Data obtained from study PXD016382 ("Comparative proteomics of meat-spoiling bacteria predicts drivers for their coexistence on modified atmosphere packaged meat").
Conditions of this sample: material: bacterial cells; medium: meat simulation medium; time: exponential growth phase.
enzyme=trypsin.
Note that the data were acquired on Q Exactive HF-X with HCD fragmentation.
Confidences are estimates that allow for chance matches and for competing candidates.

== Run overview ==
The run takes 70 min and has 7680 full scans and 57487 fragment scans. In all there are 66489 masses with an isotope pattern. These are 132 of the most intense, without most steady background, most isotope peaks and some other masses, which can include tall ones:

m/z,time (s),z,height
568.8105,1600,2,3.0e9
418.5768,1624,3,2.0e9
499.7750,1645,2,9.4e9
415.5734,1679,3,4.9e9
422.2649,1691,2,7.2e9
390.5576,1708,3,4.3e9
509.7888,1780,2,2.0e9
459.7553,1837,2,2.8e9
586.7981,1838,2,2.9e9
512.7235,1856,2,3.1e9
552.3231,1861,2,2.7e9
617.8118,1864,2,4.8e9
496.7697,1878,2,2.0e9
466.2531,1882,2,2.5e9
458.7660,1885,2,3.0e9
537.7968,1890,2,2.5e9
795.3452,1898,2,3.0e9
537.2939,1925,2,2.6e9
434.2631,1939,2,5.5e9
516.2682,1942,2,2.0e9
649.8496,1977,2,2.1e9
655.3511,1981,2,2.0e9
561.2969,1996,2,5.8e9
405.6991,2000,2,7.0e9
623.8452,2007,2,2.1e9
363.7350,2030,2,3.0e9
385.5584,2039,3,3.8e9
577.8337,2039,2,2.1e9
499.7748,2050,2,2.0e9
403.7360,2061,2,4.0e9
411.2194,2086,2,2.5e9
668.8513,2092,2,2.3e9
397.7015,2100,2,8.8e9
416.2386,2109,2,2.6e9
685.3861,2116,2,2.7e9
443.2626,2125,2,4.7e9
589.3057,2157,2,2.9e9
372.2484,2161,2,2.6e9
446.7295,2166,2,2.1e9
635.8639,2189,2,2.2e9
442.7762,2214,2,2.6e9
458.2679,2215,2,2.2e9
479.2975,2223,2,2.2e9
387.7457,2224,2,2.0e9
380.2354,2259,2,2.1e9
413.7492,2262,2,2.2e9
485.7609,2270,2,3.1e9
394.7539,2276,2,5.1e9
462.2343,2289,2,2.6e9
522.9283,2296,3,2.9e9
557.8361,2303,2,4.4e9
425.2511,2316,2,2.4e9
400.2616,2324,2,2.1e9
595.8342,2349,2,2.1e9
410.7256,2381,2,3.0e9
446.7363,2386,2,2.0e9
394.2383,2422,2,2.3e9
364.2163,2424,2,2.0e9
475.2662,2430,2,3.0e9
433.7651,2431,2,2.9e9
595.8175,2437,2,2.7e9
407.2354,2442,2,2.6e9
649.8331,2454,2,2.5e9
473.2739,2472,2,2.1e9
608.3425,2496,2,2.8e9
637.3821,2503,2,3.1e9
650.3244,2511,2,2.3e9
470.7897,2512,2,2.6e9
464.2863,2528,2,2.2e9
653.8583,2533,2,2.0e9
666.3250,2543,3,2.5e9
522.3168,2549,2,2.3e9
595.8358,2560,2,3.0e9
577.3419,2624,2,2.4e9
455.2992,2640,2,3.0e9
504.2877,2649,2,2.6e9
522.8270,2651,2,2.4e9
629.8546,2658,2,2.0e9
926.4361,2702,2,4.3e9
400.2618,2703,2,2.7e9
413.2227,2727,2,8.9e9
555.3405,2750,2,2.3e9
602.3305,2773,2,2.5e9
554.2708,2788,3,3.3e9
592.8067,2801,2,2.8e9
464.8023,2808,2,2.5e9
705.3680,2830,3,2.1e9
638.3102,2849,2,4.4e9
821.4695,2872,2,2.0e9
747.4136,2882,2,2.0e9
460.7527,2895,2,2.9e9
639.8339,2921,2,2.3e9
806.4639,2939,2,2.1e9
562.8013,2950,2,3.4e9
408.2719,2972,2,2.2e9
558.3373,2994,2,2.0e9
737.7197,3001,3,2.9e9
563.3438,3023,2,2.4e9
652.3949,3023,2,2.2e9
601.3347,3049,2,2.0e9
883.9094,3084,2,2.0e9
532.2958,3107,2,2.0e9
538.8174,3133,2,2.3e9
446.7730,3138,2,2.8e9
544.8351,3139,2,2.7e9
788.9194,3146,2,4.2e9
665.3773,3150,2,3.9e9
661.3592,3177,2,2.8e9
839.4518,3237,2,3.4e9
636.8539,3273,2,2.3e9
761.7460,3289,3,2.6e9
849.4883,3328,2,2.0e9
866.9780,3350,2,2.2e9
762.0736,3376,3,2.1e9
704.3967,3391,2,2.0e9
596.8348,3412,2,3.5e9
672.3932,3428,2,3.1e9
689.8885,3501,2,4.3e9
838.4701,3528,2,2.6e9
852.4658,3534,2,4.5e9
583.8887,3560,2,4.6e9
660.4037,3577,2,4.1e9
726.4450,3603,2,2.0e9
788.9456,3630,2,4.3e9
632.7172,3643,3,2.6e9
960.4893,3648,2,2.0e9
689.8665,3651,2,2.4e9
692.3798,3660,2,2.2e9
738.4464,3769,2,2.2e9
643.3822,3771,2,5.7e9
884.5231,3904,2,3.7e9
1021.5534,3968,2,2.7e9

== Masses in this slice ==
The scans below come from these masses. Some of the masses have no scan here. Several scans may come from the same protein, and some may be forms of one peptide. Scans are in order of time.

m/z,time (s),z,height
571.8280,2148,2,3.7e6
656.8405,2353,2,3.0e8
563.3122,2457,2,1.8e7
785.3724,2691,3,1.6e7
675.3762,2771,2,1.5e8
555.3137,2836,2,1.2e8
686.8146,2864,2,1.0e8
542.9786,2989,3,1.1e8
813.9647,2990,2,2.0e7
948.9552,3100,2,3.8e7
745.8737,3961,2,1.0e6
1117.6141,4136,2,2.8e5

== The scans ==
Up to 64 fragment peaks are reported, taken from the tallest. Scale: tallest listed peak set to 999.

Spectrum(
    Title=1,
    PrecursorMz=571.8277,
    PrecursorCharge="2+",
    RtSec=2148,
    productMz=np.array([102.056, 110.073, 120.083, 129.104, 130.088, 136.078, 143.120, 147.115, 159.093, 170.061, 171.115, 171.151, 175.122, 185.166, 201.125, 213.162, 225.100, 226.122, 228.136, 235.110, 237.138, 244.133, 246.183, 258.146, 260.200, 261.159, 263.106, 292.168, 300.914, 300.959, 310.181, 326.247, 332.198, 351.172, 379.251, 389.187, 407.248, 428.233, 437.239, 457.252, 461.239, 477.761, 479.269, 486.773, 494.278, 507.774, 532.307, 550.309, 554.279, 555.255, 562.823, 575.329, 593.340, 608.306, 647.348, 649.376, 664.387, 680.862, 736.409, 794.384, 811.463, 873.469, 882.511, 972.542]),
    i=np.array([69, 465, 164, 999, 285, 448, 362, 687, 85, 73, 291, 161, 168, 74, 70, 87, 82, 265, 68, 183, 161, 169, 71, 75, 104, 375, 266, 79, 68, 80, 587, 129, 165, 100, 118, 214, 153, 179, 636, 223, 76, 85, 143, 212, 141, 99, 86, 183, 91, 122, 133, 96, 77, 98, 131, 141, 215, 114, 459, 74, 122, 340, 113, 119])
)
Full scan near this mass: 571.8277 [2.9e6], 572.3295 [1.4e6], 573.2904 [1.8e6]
Ranked matches:
1. GIVHSVAFANK (prob. 99%)
Source protein: Enoyl-[acyl-carrier-protein] reductase [NADH] (fabI, A0A1D2KV25)
Annotation: imm(H) = 110.073 | imm(F) = 120.083 | y(1)-H2O = 129.104 | y(1)-NH3 = 130.088 | a(2) = 143.120 | y(1) = 147.115 | b(2) = 171.115 | internal IV-CO = 185.166 | internal IV = 213.162 | internal HS = 225.100 | internal VH = 237.138 | y(2)-NH3 = 244.133 | y(2) = 261.159 | y(3) = 332.198 | a(4) = 379.251 | b(4) = 407.248 | y(8)-H2O++ = 428.233 | y(8)++ = 437.239 | y(4) = 479.269 | y(9)++ = 486.773 | b(5) = 494.278 | y(5) = 550.309 | prec-H2O++ = 562.823 | y(6) = 649.376 | b(7) = 664.387 | y(7) = 736.409 | b(8) = 811.463 | y(8) = 873.469 | y(9) = 972.542

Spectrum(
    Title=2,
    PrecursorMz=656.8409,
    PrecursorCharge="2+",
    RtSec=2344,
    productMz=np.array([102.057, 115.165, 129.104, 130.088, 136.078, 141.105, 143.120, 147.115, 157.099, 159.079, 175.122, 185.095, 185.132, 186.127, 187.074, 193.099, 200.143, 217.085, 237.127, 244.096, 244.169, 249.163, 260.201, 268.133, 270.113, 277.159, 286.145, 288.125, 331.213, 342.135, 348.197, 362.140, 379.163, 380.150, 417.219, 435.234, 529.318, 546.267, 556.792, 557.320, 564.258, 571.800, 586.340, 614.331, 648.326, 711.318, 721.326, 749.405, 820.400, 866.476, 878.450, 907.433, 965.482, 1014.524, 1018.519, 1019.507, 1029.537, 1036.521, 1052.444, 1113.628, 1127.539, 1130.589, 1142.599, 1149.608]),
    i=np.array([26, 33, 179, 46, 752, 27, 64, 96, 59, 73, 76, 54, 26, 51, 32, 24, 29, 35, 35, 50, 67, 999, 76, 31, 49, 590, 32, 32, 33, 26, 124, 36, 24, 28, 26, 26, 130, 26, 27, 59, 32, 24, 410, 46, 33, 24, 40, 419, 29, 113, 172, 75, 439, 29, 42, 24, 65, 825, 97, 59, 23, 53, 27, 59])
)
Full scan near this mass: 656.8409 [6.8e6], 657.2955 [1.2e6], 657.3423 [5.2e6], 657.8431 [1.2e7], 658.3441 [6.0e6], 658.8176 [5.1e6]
Ranked matches:
1. YLASEYGPTGVR (prob. 99%)
Source protein: Enoyl-[acyl-carrier-protein] reductase [NADH] (fabI, A0A1D2KV25)
Annotation: imm(E) = 102.057 | internal GV-CO = 129.104 | imm(Y) = 136.078 | internal GV = 157.099 | internal AS = 159.079 | y(1) = 175.122 | internal LA = 185.132 | internal SE = 217.085 | a(2) = 249.163 | internal ASE-H2O = 270.113 | b(2) = 277.159 | internal ASE = 288.125 | y(3) = 331.213 | b(3) = 348.197 | internal SEY-H2O = 362.140 | internal SEY = 380.150 | b(4)-H2O = 417.219 | b(4) = 435.234 | y(5) = 529.318 | b(5)-H2O = 546.267 | y(6) = 586.340 | prec-NH3++ = 648.326 | y(7) = 749.405 | y(8) = 878.450 | y(9) = 965.482 | y(10)-H2O = 1018.519 | y(10) = 1036.521 | y(11) = 1149.608

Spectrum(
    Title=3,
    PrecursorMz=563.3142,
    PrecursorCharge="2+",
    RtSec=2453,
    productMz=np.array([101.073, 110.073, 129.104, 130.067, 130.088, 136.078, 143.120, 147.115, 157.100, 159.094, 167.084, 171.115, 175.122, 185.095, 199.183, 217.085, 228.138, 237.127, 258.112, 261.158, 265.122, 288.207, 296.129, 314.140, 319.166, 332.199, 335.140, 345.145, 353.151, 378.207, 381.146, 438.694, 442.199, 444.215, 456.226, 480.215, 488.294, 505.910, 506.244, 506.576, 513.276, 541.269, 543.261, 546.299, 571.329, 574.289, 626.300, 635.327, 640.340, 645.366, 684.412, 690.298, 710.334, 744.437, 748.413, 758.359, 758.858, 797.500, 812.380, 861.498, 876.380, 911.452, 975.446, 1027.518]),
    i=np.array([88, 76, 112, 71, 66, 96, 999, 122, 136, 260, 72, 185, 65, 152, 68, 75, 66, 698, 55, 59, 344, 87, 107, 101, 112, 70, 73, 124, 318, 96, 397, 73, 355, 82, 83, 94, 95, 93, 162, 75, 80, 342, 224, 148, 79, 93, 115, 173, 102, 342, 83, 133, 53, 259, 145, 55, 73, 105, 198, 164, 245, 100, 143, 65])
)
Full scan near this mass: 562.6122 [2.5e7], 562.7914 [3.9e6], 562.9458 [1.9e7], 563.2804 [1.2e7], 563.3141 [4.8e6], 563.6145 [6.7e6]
Ranked matches:
1. TYLIM[Oxidation]GVANK (prob. 90%)
Source protein: Enoyl-[acyl-carrier-protein] reductase [NADH] (fabI, A0A1D2KV25)
Annotation: y(1)-H2O = 129.104 | y(1)-NH3 = 130.088 | imm(Y) = 136.078 | y(1) = 147.115 | internal GVA = 228.138 | a(2) = 237.127 | y(2) = 261.158 | b(2) = 265.122 | y(3) = 332.199 | b(3) = 378.207 | y(5) = 488.294 | y(6)-CH4SO = 571.329 | y(6) = 635.327 | y(7)-CH4SO = 684.412 | y(7) = 748.413 | y(8)-CH4SO = 797.500 | y(8) = 861.498

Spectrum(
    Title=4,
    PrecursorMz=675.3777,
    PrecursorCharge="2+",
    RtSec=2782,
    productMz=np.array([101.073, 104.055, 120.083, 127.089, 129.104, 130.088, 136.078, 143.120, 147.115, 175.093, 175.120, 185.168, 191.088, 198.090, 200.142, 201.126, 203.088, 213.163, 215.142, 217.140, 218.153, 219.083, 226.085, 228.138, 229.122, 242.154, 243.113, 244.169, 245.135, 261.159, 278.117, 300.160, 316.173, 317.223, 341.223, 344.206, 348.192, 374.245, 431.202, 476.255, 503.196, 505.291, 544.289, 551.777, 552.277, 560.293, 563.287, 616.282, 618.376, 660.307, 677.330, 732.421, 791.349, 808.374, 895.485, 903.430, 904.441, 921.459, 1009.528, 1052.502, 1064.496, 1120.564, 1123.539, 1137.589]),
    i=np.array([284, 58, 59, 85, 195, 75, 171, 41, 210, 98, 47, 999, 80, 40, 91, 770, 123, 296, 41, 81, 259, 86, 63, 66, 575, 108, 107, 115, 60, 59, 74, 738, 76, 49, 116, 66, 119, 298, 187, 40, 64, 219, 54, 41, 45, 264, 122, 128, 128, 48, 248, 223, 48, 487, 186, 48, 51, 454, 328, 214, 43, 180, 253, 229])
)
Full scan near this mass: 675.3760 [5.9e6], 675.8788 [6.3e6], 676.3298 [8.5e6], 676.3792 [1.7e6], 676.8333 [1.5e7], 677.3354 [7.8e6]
Ranked matches:
1. VIQNYNLMGVAK (prob. 99%)
Source protein: Enoyl-[acyl-carrier-protein] reductase [NADH] (fabI, A0A1D2KV25)
Annotation: imm(Q) = 101.073 | imm(M) = 104.055 | y(1)-H2O = 129.104 | y(1)-NH3 = 130.088 | imm(Y) = 136.078 | y(1) = 147.115 | a(2) = 185.168 | y(2)-H2O = 200.142 | y(2)-NH3 = 201.126 | b(2) = 213.163 | internal LM-CO = 217.140 | y(2) = 218.153 | internal NL = 228.138 | internal IQ = 242.154 | internal QN = 243.113 | internal LM = 245.135 | internal NY = 278.117 | y(3) = 317.223 | b(3) = 341.223 | y(4) = 374.245 | y(5) = 505.291 | y(6) = 618.376 | y(7) = 732.421 | y(8) = 895.485 | y(9) = 1009.528 | y(10)-NH3 = 1120.564 | y(10) = 1137.589
Looks chimeric with: DIAMLMNSQSNK (2+, m/z 676.33): b(2) = 229.122 | y(2) = 261.159 | b(3) = 300.160 | y(3) = 348.192 | b(4) = 431.202 | y(4) = 476.255 | b(5) = 544.289 | y(5) = 563.287 | y(6) = 677.330 | y(7) = 808.374 | y(8) = 921.459 | y(9) = 1052.502 | y(10) = 1123.539

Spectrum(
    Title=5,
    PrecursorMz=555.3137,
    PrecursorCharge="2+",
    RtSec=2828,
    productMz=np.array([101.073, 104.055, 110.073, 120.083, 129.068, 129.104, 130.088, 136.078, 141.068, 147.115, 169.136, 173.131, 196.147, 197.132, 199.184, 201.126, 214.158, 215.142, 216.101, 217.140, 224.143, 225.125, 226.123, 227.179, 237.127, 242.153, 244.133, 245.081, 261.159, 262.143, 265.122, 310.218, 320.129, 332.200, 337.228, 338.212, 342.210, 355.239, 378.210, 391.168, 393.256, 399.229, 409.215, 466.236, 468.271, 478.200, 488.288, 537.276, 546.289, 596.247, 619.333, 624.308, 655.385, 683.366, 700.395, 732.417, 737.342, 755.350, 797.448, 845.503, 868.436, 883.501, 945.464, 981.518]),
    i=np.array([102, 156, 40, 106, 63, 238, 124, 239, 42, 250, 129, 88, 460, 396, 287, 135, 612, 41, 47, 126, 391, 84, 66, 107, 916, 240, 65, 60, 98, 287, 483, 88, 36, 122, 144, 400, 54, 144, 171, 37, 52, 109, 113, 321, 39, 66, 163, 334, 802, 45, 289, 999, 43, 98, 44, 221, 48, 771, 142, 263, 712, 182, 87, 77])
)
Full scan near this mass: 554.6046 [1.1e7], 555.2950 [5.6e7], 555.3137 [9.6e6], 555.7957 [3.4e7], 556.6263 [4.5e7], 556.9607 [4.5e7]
Relative to scan 3, this peptide measures about 16.00 Da lighter. Recurring here: scan 3's b(2), b(3), y(1), y(2), y(3) and y(5). Moved by the same mass: that scan's y(6) to 619.333, y(7) to 732.417, y(8) to 845.503.
Ranked matches:
1. TYLIMGVANK (prob. 99%)
Source protein: Enoyl-[acyl-carrier-protein] reductase [NADH] (fabI, A0A1D2KV25)
Annotation: imm(M) = 104.055 | y(1)-H2O = 129.104 | y(1)-NH3 = 130.088 | imm(Y) = 136.078 | y(1) = 147.115 | a(2) = 237.127 | y(2)-NH3 = 244.133 | y(2) = 261.159 | b(2) = 265.122 | y(3) = 332.200 | b(3) = 378.210 | y(5) = 488.288 | y(6) = 619.333 | y(7) = 732.417 | y(8) = 845.503

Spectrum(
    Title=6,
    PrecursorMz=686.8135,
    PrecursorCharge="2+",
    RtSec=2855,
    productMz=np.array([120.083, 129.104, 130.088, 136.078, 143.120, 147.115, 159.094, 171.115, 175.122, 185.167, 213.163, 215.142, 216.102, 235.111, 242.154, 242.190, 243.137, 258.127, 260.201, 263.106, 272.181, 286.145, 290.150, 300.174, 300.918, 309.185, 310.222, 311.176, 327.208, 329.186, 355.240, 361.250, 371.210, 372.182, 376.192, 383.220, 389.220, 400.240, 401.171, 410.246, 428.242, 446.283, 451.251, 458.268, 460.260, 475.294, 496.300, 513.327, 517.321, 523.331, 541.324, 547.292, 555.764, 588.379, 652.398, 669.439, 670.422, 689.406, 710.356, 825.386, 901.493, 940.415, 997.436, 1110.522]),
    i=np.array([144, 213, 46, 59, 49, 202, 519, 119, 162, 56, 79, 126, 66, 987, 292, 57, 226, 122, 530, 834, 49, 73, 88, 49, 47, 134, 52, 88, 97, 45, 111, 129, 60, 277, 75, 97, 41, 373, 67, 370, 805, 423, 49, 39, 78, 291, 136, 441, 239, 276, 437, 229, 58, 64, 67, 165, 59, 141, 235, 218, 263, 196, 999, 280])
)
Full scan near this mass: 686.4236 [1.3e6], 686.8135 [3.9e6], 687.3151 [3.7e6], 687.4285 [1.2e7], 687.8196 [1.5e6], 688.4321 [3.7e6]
Ranked matches:
1. DFLGDDYSAVDR (prob. 99%)
Source protein: Enoyl-[acyl-carrier-protein] reductase [NADH] (fabI, A0A1D2KV25)
Annotation: imm(F) = 120.083 | imm(Y) = 136.078 | y(1) = 175.122 | a(2) = 235.111 | b(2) = 263.106 | internal LGD = 286.145 | y(2) = 290.150 | y(3)-H2O = 371.210 | b(3) = 376.192 | y(3) = 389.220 | internal LGDD = 401.171 | y(4) = 460.260 | y(5) = 547.292 | y(10)++ = 555.764 | y(6) = 710.356 | y(7) = 825.386 | y(8) = 940.415 | y(9) = 997.436 | y(10) = 1110.522

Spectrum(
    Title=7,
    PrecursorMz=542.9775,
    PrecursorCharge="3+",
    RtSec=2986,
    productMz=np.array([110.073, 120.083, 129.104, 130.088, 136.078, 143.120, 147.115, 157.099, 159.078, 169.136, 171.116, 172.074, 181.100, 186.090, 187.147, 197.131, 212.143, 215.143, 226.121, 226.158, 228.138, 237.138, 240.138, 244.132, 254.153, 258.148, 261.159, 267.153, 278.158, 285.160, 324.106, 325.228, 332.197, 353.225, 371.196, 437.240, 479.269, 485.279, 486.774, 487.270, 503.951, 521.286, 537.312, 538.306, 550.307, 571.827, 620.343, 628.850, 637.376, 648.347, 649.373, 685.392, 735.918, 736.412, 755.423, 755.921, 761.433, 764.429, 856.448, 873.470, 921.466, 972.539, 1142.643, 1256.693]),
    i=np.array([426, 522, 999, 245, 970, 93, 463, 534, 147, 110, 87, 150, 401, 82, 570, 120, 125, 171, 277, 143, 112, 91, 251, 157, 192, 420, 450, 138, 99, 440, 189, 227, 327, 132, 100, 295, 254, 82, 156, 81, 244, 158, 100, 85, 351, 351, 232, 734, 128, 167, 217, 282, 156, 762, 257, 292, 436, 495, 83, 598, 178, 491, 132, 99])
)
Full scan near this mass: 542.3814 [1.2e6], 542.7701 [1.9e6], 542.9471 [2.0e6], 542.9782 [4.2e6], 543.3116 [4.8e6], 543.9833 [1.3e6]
Relative to scan 1, this peptide measures about 484.27 Da heavier. Shared peaks include that scan's y(4), y(5), y(6), y(7), y(8), y(8)++, y(9) and y(9)++.
Ranked matches:
1. VGTLNGIVHSVAFANK (prob. 99%)
Source protein: Enoyl-[acyl-carrier-protein] reductase [NADH] (fabI, A0A1D2KV25)
Annotation: imm(H) = 110.073 | imm(F) = 120.083 | a(2) = 129.104 | y(1)-NH3 = 130.088 | internal GI-CO = 143.120 | y(1) = 147.115 | b(2) = 157.099 | internal GT = 159.078 | internal GI = 171.116 | internal NG = 172.074 | internal AN = 186.090 | internal TL-CO = 187.147 | internal TL-H2O = 197.131 | internal TL = 215.143 | internal LN = 228.138 | internal VH = 237.138 | y(4)++ = 240.138 | y(2)-NH3 = 244.132 | b(3) = 258.148 | y(2) = 261.159 | internal LNG = 285.160 | y(3) = 332.197 | b(4)-H2O = 353.225 | y(8)++ = 437.240 | y(4) = 479.269 | b(5) = 485.279 | y(9)++ = 486.774 | y(5) = 550.307 | y(11)++ = 571.827 | y(12)-NH3++ = 620.343 | y(12)++ = 628.850 | b(7)-H2O = 637.376 | y(6) = 649.373 | y(13)++ = 685.392 | y(14)++ = 735.918 | y(7) = 736.412 | y(15)-H2O++ = 755.423 | y(15)-NH3++ = 755.921 | y(15)++ = 764.429 | y(8)-NH3 = 856.448 | y(8) = 873.470 | y(9) = 972.539 | y(11) = 1142.643 | y(12) = 1256.693

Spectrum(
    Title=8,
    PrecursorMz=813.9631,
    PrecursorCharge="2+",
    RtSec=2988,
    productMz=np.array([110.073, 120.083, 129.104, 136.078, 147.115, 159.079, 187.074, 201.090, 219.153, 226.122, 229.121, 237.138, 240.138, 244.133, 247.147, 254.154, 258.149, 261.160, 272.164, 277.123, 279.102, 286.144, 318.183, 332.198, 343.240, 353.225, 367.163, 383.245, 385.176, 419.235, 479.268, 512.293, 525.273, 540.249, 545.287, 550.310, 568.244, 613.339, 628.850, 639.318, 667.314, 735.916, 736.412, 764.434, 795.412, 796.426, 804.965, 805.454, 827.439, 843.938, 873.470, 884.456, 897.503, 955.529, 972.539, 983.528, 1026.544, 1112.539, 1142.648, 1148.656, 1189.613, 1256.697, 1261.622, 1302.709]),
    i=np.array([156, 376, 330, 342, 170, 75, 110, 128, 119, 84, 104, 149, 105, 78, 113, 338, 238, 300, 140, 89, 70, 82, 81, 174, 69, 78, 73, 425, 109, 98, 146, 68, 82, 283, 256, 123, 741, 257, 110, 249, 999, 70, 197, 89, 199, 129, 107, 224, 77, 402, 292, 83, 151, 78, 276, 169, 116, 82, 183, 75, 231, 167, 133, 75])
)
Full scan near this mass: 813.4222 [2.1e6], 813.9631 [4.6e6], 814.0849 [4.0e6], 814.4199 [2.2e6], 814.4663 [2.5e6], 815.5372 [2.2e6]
The same neutral mass as scan 7, in a different charge state and at about the same time. The peaks in common include scan 7's y(7), y(8), y(9), y(11), y(12), y(12)++, y(14)++ and y(15)++.
Ranked matches:
1. VGTLNGIVHSVAFANK (prob. 99%)
Source protein: Enoyl-[acyl-carrier-protein] reductase [NADH] (fabI, A0A1D2KV25)
Annotation: imm(H) = 110.073 | imm(F) = 120.083 | a(2) = 129.104 | y(1) = 147.115 | b(3)-H2O = 240.138 | y(2)-NH3 = 244.133 | internal GTL-H2O = 254.154 | b(3) = 258.149 | y(2) = 261.160 | internal GTL = 272.164 | y(3) = 332.198 | b(4)-H2O = 353.225 | y(4) = 479.268 | b(6)-NH3 = 525.273 | y(5) = 550.310 | y(12)++ = 628.850 | y(14)++ = 735.916 | y(7) = 736.412 | y(15)++ = 764.434 | prec-H2O++ = 804.965 | prec-NH3++ = 805.454 | y(8) = 873.470 | y(9) = 972.539 | y(11) = 1142.648 | b(12) = 1148.656 | y(12) = 1256.697

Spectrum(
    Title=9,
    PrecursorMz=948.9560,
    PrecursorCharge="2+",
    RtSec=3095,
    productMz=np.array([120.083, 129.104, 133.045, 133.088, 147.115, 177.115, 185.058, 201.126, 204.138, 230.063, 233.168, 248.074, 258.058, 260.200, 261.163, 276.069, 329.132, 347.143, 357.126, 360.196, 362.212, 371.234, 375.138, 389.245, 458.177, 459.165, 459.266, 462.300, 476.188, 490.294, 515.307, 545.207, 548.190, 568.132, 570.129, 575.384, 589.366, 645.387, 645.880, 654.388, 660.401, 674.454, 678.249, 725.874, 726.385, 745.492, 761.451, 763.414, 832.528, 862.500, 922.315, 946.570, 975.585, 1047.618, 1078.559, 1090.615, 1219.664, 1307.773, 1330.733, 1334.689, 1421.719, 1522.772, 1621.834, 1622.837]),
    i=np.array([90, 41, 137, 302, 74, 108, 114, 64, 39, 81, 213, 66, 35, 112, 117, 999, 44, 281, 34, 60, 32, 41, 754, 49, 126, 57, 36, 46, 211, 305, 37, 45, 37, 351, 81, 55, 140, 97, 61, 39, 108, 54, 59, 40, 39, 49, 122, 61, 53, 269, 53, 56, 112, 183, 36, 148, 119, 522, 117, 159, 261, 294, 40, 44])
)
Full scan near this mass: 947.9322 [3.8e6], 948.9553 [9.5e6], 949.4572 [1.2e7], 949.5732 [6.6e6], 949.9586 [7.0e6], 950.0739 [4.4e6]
Ranked matches:
1. C[Carbamidomethyl]DVTSDEDITTAVTELK (prob. 99%)
Source protein: Enoyl-[acyl-carrier-protein] reductase [NADH] (fabI, A0A1D2KV25)
Annotation: y(1)-H2O = 129.104 | a(1) = 133.045 | y(1) = 147.115 | internal VT = 201.126 | a(2) = 248.074 | b(2)-H2O = 258.058 | y(2) = 260.200 | b(2) = 276.069 | a(3) = 347.143 | b(3)-H2O = 357.126 | y(3)-H2O = 371.234 | b(3) = 375.138 | y(3) = 389.245 | b(4)-H2O = 458.177 | b(4) = 476.188 | y(4) = 490.294 | b(5)-H2O = 545.207 | y(5) = 589.366 | y(6) = 660.401 | b(6) = 678.249 | y(7) = 761.451 | y(8) = 862.500 | b(8) = 922.315 | y(9) = 975.585 | y(10) = 1090.615 | y(11) = 1219.664 | y(12) = 1334.689 | y(13) = 1421.719 | y(14) = 1522.772 | y(15) = 1621.834 | y(15) M+1 = 1622.837

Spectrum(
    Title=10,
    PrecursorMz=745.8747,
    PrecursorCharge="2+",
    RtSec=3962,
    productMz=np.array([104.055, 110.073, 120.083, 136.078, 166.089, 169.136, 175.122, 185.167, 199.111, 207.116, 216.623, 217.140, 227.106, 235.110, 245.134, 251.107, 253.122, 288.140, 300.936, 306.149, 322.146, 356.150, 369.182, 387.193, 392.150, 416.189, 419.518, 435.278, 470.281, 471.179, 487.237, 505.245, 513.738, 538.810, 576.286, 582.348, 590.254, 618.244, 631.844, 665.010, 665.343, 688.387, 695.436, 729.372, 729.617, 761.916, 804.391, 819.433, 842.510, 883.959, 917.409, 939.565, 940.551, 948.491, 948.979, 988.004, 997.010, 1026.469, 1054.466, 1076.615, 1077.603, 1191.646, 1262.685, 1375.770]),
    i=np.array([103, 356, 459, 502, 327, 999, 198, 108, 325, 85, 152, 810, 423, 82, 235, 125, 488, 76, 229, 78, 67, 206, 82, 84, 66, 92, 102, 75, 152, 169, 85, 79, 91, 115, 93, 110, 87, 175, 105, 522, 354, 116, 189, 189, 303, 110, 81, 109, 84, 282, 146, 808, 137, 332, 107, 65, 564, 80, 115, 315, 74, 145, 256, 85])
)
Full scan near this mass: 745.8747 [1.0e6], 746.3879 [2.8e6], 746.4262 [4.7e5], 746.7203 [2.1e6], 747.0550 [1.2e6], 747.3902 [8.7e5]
Ranked matches:
1. ASFAQALDISAYSF (prob. 95%)
Source protein: Enoyl-[acyl-carrier-protein] reductase [NADH] (fabI, A0A1D2KV25)
Annotation: imm(F) = 120.083 | imm(Y) = 136.078 | y(1) = 166.089 | y(2)-H2O = 235.110 | y(2) = 253.122 | b(3)-H2O = 288.140 | b(3) = 306.149 | y(3) = 416.189 | b(5)-H2O = 487.237 | b(5) = 505.245 | b(6) = 576.286

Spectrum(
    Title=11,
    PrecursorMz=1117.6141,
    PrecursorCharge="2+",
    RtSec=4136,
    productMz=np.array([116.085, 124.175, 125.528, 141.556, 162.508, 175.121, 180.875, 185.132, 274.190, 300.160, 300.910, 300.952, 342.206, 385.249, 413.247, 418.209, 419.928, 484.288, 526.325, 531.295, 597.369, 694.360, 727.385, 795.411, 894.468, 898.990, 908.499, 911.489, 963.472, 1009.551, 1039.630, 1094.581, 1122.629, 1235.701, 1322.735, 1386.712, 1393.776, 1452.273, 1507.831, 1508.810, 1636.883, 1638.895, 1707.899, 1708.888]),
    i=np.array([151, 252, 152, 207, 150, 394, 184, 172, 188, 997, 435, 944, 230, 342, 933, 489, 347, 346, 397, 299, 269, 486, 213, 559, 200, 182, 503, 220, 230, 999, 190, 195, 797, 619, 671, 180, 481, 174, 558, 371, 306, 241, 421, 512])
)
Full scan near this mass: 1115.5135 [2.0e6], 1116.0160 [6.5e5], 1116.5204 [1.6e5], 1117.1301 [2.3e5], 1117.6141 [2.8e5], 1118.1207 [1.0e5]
Ranked matches:
1. LADLLAENASLLTLTYLGGER isolated at M+1 (prob. 50%)
2. LADLLAEN[Deamidated]ASLLTLTYLGGER (prob. 35%)
3. none of these (prob. 15%)
A deamidated peptide is hard to tell from a heavier isotope of the unmodified one.
Source protein: Enoyl-[acyl-carrier-protein] reductase [NADH] (fabI, A0A1D2KV25)
Annotation for the first candidate: y(1) = 175.121 | b(2) = 185.132 | b(3) = 300.160 | internal DLL = 342.206 | a(4) = 385.249 | b(4) = 413.247 | y(4) = 418.209 | b(5) = 526.325 | y(5) = 531.295 | b(6) = 597.369 | y(6) = 694.360 | y(7) = 795.411 | b(9)-NH3 = 894.468 | y(8) = 908.499 | b(9) = 911.489 | y(9) = 1009.551 | b(11)-NH3 = 1094.581 | y(10) = 1122.629 | y(11) = 1235.701 | y(12) = 1322.735 | y(13) = 1393.776 | y(14) = 1507.831 | y(15) = 1636.883 | y(16) = 1707.899

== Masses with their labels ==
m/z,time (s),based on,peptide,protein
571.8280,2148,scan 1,GIVHSVAFANK,fabI
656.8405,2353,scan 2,YLASEYGPTGVR,fabI
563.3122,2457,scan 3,TYLIM[Oxidation]GVANK,fabI
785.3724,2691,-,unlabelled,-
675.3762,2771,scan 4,VIQNYNLMGVAK,fabI
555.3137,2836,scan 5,TYLIMGVANK,fabI
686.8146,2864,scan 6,DFLGDDYSAVDR,fabI
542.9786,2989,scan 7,VGTLNGIVHSVAFANK,fabI
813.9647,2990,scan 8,VGTLNGIVHSVAFANK,fabI
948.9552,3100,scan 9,C[Carbamidomethyl]DVTSDEDITTAVTELK,fabI
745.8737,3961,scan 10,ASFAQALDISAYSF,fabI
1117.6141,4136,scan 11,LADLLAENASLLTLTYLGGER isolated at M+1 (uncertain),fabI

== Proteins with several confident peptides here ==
- Scans 1, 2, 3, 4, 5, 6, 7, 8, 9, 10 and 11: 9 peptides of Enoyl-[acyl-carrier-protein] reductase [NADH] (fabI, A0A1D2KV25). These scans cover residues 9-18, 68-84, 87-128, 137-169 and 178-189 of its 262 residues.